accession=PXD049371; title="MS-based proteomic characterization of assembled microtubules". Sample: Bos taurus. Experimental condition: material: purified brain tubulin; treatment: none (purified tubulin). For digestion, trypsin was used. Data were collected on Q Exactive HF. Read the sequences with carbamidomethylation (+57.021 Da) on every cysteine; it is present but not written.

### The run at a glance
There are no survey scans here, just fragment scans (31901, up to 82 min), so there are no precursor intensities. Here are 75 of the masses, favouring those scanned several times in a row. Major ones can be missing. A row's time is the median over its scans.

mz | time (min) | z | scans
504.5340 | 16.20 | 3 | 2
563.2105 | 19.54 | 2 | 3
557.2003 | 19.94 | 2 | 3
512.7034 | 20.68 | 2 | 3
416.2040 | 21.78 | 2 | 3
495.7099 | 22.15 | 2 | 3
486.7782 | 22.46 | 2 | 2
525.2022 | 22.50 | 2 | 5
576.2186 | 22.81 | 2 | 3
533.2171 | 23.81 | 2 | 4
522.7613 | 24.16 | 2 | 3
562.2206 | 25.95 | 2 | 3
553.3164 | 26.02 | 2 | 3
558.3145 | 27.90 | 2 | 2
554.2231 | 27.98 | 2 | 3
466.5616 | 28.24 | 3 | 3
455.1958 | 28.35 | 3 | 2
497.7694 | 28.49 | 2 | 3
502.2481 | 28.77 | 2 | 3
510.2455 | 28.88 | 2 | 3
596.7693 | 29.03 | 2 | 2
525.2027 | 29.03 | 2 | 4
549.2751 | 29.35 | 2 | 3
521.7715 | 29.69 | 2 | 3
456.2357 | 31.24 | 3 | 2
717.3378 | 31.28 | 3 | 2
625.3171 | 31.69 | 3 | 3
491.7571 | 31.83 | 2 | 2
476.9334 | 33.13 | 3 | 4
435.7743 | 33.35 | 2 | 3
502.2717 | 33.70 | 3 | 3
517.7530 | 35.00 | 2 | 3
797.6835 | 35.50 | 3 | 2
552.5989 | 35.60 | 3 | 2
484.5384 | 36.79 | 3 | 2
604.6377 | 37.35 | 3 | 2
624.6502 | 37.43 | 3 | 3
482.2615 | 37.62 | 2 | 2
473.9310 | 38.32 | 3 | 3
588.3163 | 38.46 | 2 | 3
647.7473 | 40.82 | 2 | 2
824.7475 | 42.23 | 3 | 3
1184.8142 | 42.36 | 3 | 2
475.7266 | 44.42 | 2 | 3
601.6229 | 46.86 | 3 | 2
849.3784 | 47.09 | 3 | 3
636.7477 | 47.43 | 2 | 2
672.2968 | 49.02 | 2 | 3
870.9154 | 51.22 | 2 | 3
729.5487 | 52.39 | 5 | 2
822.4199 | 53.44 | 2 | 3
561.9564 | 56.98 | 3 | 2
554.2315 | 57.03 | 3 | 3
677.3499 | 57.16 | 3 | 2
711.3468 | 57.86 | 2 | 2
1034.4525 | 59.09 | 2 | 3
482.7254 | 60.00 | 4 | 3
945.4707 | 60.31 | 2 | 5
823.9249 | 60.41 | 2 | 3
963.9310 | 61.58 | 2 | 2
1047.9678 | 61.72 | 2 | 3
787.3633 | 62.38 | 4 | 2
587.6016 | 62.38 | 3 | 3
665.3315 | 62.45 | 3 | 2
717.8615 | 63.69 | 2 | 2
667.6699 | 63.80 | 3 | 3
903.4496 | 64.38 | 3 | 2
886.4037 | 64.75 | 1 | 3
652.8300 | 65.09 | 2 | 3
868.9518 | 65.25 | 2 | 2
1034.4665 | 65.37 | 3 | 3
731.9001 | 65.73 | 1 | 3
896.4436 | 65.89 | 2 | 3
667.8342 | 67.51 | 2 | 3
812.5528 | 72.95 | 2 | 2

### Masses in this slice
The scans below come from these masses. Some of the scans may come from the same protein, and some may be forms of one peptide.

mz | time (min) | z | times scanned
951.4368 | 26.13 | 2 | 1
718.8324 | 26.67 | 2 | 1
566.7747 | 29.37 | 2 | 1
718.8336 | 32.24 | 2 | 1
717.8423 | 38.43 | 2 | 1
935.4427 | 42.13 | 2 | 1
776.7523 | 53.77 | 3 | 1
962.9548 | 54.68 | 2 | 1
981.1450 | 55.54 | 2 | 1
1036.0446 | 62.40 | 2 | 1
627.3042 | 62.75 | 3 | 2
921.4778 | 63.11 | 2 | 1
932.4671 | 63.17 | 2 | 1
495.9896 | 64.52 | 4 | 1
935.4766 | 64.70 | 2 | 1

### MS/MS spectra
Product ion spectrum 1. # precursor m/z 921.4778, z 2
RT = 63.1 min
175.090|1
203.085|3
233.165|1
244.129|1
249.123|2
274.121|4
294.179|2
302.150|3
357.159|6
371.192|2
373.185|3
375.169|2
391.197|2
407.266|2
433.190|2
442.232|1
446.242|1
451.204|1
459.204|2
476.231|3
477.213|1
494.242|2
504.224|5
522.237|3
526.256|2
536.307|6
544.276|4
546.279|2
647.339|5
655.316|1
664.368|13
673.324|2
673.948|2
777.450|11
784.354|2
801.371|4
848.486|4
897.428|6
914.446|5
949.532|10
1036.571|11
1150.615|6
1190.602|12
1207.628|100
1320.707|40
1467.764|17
Top candidate: MAATFIGNSTAIQELFK (0.99)
Protein: Tubulin beta-4A chain (TUBB4A, Q3ZBU7)
Matched peaks: 175.090 [a2] | 203.085 [b2] | 244.129 [int. AAT] | 249.123 [int. TF] | 274.121 [b3] | 294.179 [y2] | 357.159 [b4-H2O] | 371.192 [int. IQE] | 375.169 [b4] | 391.197 [int. AATF] | 407.266 [y3] | 442.232 [int. AIQE] | 494.242 [a5] | 504.224 [b5-H2O] | 522.237 [b5] | 536.307 [y4] | 647.339 [y5-NH3] | 664.368 [y5] | 777.450 [y6] | 848.486 [y7] | 949.532 [y8] | 1036.571 [y9] | 1150.615 [y10] | 1190.602 [y11-NH3] | 1207.628 [y11] | 1320.707 [y12] | 1467.764 [y13]

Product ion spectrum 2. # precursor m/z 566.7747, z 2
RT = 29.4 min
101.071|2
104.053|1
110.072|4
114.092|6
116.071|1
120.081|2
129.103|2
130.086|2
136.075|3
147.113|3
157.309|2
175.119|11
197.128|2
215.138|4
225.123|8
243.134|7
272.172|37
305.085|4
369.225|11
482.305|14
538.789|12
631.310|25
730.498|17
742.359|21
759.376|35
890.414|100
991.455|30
Top candidate: unidentified

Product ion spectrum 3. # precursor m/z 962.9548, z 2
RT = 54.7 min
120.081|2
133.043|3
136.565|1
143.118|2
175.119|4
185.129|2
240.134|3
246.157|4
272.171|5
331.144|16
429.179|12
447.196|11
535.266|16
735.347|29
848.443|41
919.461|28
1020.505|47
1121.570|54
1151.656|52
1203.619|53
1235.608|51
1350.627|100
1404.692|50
Top candidate: unknown

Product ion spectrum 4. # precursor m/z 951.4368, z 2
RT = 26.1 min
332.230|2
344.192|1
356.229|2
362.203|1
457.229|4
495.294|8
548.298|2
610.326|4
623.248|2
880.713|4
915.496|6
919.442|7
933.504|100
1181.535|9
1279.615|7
Top candidate: M(ox)SMKEVDEQM(ox)LSVQSK (0.30); alternatively MSM(ox)KEVDEQM(ox)LSVQSK (0.25); alternatively something unlisted (0.45)
Protein: Tubulin beta-4A chain (TUBB4A, Q3ZBU7), if the peptide is right
Matched peaks (first sequence): 344.192 [y3-H2O] | 362.203 [y3] | 548.298 [y5] | 623.248 [b5] | 919.442 [y8-NH3] | 1279.615 [y11]

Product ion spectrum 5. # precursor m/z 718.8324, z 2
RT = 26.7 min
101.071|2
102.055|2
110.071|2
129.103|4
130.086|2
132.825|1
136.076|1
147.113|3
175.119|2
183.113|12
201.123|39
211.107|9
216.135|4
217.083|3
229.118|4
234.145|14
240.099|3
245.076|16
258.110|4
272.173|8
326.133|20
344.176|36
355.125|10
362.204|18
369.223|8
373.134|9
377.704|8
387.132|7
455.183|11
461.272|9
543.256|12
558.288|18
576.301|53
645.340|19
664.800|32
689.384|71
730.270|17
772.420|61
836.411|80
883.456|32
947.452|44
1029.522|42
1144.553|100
Top candidate: EVDEQM(ox)LS(fo)VQSK (0.90)
Protein: Tubulin beta-4A chain (TUBB4A, Q3ZBU7)
Matched peaks: 101.071 [imm(Q)] | 102.055 [a1] | 129.103 [y1-H2O] | 130.086 [y1-NH3] | 147.113 [y1] | 201.123 [a2] | 211.107 [b2-H2O] | 216.135 [y2-H2O] | 217.083 [int. DE-CO] | 229.118 [b2] | 234.145 [y2] | 240.099 [int. EQ-H2O] | 245.076 [int. DE] | 258.110 [int. EQ] | 326.133 [b3-H2O] | 355.125 [int. DEQ-H2O] | 362.204 [y3] | 373.134 [int. DEQ] | 461.272 [y4] | 558.288 [y5-H2O] | 576.301 [y5] | 689.384 [y6] | 730.270 [b6-H2O] | 772.420 [y7-CH4SO] | 836.411 [y7] | 947.452 [y8-NH3] | 1029.522 [y9-CH4SO] | 1144.553 [y10-CH4SO]

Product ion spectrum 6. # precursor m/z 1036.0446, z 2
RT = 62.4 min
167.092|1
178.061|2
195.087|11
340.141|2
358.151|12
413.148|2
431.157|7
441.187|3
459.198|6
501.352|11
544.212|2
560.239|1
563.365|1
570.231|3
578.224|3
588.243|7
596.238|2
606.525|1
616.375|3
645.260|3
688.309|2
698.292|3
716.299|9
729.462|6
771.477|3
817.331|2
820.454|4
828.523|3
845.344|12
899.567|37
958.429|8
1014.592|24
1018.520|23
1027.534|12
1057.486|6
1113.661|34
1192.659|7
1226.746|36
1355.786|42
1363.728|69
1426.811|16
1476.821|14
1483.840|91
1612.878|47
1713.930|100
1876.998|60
Top candidate: GHYTEGAELVDAVLDVVRK (0.99)
Protein: Tubulin beta-4A chain (TUBB4A, Q3ZBU7)
Matched peaks: 167.092 [a2] | 195.087 [b2] | 340.141 [b3-H2O] | 358.151 [b3] | 441.187 [b4-H2O] | 459.198 [b4] | 501.352 [y4] | 570.231 [b5-H2O] | 588.243 [b5] | 616.375 [y5] | 645.260 [b6] | 698.292 [b7-H2O] | 716.299 [b7] | 729.462 [y6] | 828.523 [y7] | 845.344 [b8] | 899.567 [y8] | 958.429 [b9] | 1014.592 [y9] | 1027.534 [prec-NH3²⁺] | 1057.486 [b10] | 1113.661 [y10] | 1226.746 [y11] | 1355.786 [y12] | 1426.811 [y13] | 1483.840 [y14] | 1612.878 [y15] | 1713.930 [y16] | 1876.998 [y17]

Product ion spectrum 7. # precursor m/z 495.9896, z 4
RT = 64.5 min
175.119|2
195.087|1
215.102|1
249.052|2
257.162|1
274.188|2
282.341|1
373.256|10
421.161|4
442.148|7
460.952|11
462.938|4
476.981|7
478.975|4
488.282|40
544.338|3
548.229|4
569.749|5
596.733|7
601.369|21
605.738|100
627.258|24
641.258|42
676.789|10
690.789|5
Top candidate: GHYTEGAELVDAVLDVVR + a calcium ion in place of two protons (+37.947 Da) (site open) (0.90)
Protein: Tubulin beta-4A chain (TUBB4A, Q3ZBU7)
Matched peaks: 175.119 [y1] | 195.087 [b2] | 215.102 [int. VD] | 257.162 [y2-NH3] | 274.188 [y2] | 373.256 [y3] | 442.148 [b8²⁺] | 488.282 [y4] | 548.229 [b10²⁺] | 596.733 [b11-H2O²⁺] | 601.369 [y5] | 605.738 [b11²⁺] | 641.258 [b12²⁺] | 690.789 [b13²⁺]

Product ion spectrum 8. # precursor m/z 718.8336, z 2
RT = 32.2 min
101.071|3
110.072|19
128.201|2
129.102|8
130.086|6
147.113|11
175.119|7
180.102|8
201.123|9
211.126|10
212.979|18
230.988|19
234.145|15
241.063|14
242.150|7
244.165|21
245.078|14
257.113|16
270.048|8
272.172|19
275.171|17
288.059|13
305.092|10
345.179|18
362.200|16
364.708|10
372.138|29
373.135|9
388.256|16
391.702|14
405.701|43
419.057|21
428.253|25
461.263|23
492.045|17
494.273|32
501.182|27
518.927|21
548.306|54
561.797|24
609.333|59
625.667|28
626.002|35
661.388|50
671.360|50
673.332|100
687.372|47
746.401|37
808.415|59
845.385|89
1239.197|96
Same precursor as scan 5, but 6 min later. A modification may sit on another residue here, which would move the fragments between the two sites. Recurring here: scan 5's y1, y2, y3 and y4.
Top candidate: (fo)-EVDEQM(ox)LSVQSK (0.90)
Protein: Tubulin beta-4A chain (TUBB4A, Q3ZBU7)
Matched peaks: 101.071 [imm(Q)] | 129.102 [y1-H2O] | 130.086 [y1-NH3] | 147.113 [y1] | 234.145 [y2] | 257.113 [b2] | 345.179 [y3-NH3] | 362.200 [y3] | 372.138 [b3] | 373.135 [int. DEQ] | 428.253 [int. LSVQ] | 461.263 [y4] | 501.182 [b4] | 548.306 [y5] | 661.388 [y6] | 808.415 [y7]

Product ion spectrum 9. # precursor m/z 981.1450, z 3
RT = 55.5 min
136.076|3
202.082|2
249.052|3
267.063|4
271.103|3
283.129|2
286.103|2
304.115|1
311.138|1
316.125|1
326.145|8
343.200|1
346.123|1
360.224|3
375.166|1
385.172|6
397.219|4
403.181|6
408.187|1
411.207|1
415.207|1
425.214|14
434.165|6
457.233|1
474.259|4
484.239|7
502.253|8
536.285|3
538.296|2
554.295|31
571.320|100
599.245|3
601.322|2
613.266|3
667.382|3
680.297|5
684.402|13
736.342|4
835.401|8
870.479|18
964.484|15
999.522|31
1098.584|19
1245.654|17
Top candidate: VDEQMLSVQSKNSSYFVEWIPNNVK (0.90)
Protein: Tubulin beta-4A chain (TUBB4A, Q3ZBU7)
Matched peaks: 136.076 [imm(Y)] | 202.082 [int. NS] | 311.138 [int. YF] | 316.125 [int. EW] | 326.145 [int. PNN] | 343.200 [y3-NH3] | 360.224 [y3] | 397.219 [int. WIP] | 425.214 [int. PNNV] | 457.233 [y4-NH3] | 474.259 [y4] | 554.295 [y5-NH3] | 571.320 [y5] | 667.382 [y6-NH3] | 684.402 [y6] | 870.479 [y7] | 999.522 [y8] | 1098.584 [y9] | 1245.654 [y10]

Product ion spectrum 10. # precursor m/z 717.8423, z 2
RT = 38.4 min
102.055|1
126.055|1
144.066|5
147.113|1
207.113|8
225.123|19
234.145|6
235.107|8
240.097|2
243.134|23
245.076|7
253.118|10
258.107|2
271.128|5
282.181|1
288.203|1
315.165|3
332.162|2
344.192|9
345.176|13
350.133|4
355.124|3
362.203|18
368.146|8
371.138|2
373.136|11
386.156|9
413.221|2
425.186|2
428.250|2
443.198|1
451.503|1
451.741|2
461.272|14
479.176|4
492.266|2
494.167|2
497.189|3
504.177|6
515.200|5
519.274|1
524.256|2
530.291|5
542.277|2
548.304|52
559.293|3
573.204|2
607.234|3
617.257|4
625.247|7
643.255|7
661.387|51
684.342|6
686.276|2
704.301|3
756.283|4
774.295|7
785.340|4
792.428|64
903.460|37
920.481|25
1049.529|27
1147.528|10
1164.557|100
Compared with scan 5, the neutral mass is about 1.98 Da lighter. Recurring here: scan 5's y1, y2, y3 and y4.
Top candidate: (ac)-EVDEQMLSVQSK (0.75); alternatively something unlisted (0.25)
Protein: Tubulin beta-4A chain (TUBB4A, Q3ZBU7), if the peptide is right
Matched peaks: 102.055 [imm(E)] | 144.066 [a1] | 147.113 [y1] | 234.145 [y2] | 240.097 [int. EQ-H2O] | 243.134 [a2] | 245.076 [int. DE] | 253.118 [b2-H2O] | 258.107 [int. EQ] | 271.128 [b2] | 315.165 [int. SVQ] | 332.162 [int. MLS] | 344.192 [y3-H2O] | 345.176 [y3-NH3] | 355.124 [int. DEQ-H2O] | 362.203 [y3] | 368.146 [b3-H2O] | 373.136 [int. DEQ] | 386.156 [b3] | 428.250 [int. LSVQ] | 451.741 [y8-H2O²⁺] | 461.272 [y4] | 497.189 [b4-H2O] | 504.177 [int. DEQM] | 515.200 [b4] | 530.291 [y5-H2O] | 548.304 [y5] | 625.247 [b5-H2O] | 643.255 [b5] | 661.387 [y6] | 756.283 [b6-H2O] | 774.295 [b6] | 792.428 [y7] | 903.460 [y8-NH3] | 920.481 [y8] | 1049.529 [y9] | 1147.528 [y10-NH3] | 1164.557 [y10]

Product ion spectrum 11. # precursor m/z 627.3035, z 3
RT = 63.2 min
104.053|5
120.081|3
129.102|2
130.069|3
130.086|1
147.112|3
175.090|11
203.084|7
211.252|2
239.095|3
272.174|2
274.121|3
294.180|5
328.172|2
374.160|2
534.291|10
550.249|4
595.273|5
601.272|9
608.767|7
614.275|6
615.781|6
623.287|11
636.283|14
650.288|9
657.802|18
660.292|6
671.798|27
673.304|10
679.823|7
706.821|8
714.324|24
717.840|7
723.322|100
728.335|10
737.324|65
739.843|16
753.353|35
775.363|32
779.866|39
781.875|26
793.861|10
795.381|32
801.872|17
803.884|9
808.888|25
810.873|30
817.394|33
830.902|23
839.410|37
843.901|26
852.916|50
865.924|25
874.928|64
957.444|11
Top candidate: MAATFIGNSTAIQELFK + a calcium ion in place of two protons (+37.947 Da) (site open) (0.35); alternatively something unlisted (0.65)
Protein: Tubulin beta-4A chain (TUBB4A, Q3ZBU7), if the peptide is right
Matched peaks: 104.053 [imm(M)] | 120.081 [imm(F)] | 129.102 [y1-H2O] | 130.086 [y1-NH3] | 147.112 [y1] | 175.090 [a2] | 203.084 [b2] | 274.121 [b3] | 294.180 [y2] | 623.287 [y11²⁺] | 795.381 [y14-NH3²⁺] | 803.884 [y14²⁺] | 830.902 [y15-NH3²⁺] | 839.410 [y15²⁺] | 865.924 [y16-H2O²⁺] | 874.928 [y16²⁺]

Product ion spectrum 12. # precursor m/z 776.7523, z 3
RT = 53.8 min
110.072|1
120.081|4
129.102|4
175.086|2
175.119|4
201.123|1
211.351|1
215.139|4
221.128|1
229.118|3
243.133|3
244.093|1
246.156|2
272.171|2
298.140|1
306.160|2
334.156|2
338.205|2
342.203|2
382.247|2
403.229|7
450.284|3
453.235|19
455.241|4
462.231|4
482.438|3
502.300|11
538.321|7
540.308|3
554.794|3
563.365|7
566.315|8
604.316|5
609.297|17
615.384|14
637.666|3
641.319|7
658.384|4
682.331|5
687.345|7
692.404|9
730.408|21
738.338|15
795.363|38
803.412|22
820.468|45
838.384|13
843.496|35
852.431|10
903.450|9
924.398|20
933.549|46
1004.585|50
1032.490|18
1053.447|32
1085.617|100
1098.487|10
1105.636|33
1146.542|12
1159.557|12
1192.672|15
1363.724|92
Top candidate: GLKM(ox)SATFIGNSTAIQELFKR (0.45); alternatively GLKMSSTFIGNSTAIQELFKR (0.30); alternatively GLKM(diox)AATFIGNSTAIQELFKR (0.15)
Matched peaks (first sequence): 120.081 [imm(F)] | 175.119 [y1] | 215.139 [int. EL-CO] | 243.133 [int. EL] | 382.247 [b4-CH4SO] | 450.284 [y3] | 563.365 [y4] | 604.316 [b6] | 687.345 [b7-H2O] | 692.404 [y5] | 730.408 [y13-NH3²⁺] | 820.468 [y6] | 852.431 [b8] | 933.549 [y7] | 1004.585 [y8] | 1105.636 [y9] | 1192.672 [y10] | 1363.724 [y12]

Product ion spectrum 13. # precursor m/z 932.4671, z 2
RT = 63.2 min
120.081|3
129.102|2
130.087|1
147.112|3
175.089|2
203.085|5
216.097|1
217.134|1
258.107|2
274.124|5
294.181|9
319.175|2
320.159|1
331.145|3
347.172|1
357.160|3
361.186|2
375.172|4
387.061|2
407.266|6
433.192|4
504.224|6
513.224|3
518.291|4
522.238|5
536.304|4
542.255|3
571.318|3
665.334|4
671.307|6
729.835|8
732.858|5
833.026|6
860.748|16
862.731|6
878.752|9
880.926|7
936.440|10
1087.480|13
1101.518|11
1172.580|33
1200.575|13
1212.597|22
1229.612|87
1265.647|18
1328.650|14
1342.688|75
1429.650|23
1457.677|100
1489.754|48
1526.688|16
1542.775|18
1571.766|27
Top candidate: none found

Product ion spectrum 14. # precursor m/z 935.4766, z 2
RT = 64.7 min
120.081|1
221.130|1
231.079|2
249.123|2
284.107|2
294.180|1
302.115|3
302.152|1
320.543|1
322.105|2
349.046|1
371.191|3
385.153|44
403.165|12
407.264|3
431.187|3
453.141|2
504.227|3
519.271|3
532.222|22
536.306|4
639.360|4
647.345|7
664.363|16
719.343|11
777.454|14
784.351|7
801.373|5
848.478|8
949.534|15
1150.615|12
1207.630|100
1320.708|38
Compared with scan 1, this peptide measures about 28.00 Da heavier. The peaks in common include scan 1's y4, y5, y6, y7, y8, y10, y11 and y12. Shifted by that mass: that scan's b2 to 231.079, b3 to 302.115, b4 to 403.165.
Top candidate: (fo)-MAATFIGNSTAIQELFK (0.85); alternatively something unlisted (0.15)
Protein: Tubulin beta-4A chain (TUBB4A, Q3ZBU7)
Matched peaks: 120.081 [imm(F)] | 221.130 [int. TF-CO] | 231.079 [b2] | 249.123 [int. TF] | 284.107 [b3-H2O] | 294.180 [y2] | 302.115 [b3] | 371.191 [int. IQE] | 385.153 [b4-H2O] | 403.165 [b4] | 407.264 [y3] | 532.222 [b5-H2O] | 536.306 [y4] | 647.345 [y5-NH3] | 664.363 [y5] | 777.454 [y6] | 848.478 [y7] | 949.534 [y8] | 1150.615 [y10] | 1207.630 [y11] | 1320.708 [y12]

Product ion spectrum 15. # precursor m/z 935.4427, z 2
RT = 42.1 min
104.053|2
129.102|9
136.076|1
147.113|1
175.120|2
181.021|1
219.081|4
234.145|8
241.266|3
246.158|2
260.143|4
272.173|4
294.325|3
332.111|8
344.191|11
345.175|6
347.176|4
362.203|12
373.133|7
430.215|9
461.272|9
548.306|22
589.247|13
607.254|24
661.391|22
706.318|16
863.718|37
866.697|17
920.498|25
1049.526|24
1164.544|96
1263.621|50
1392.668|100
Compared with scan 8, this peptide measures about 433.22 Da heavier. Shared peaks include that scan's y1, y2, y3, y4, y5 and y6.
Top candidate: MSMKEVDEQMLSVQSK (0.99)
Protein: Tubulin beta-4A chain (TUBB4A, Q3ZBU7)
Matched peaks: 104.053 [imm(M)] | 129.102 [y1-H2O] | 147.113 [y1] | 219.081 [b2] | 234.145 [y2] | 260.143 [int. MK] | 332.111 [b3-H2O] | 344.191 [y3-H2O] | 345.175 [y3-NH3] | 347.176 [int. SMK] | 362.203 [y3] | 373.133 [int. DEQ] | 461.272 [y4] | 548.306 [y5] | 589.247 [b5-H2O] | 607.254 [b5] | 661.391 [y6] | 706.318 [b6] | 920.498 [y8] | 1049.526 [y9] | 1164.544 [y10] | 1263.621 [y11] | 1392.668 [y12]

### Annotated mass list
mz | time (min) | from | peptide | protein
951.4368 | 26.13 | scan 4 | M(ox)SMKEVDEQM(ox)LSVQSK (only a guess) | TUBB4A, if the peptide is right
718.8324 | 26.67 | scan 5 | EVDEQM(ox)LS(fo)VQSK | TUBB4A
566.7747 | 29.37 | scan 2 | unknown | -
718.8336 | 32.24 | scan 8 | (fo)-EVDEQM(ox)LSVQSK | TUBB4A
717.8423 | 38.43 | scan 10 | (ac)-EVDEQMLSVQSK (uncertain) | TUBB4A, if the peptide is right
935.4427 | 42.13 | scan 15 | MSMKEVDEQMLSVQSK | TUBB4A
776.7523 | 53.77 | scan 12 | GLKM(ox)SATFIGNSTAIQELFKR (only a guess) | -
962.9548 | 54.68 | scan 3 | unknown | -
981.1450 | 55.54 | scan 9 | VDEQMLSVQSKNSSYFVEWIPNNVK | TUBB4A
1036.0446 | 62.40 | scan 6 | GHYTEGAELVDAVLDVVRK | TUBB4A
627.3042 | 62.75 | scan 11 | MAATFIGNSTAIQELFK + a calcium ion in place of two protons (+37.947 Da) (site open) (only a guess) | TUBB4A, if the peptide is right
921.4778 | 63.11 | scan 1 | MAATFIGNSTAIQELFK | TUBB4A
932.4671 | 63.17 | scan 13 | unknown | -
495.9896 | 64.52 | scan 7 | GHYTEGAELVDAVLDVVR and a calcium ion in place of two protons (+37.947 Da), position not fixed by the fragments | TUBB4A
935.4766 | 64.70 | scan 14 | (fo)-MAATFIGNSTAIQELFK | TUBB4A

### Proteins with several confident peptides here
- Scans 1, 5, 6, 7, 8, 9, 14 and 15: 6 peptides of Tubulin beta-4A chain (TUBB4A, Q3ZBU7). These scans cover residues 104-122, 321-350 and 363-379 of its 444 residues. Scans 4, 10 and 11 may belong here too.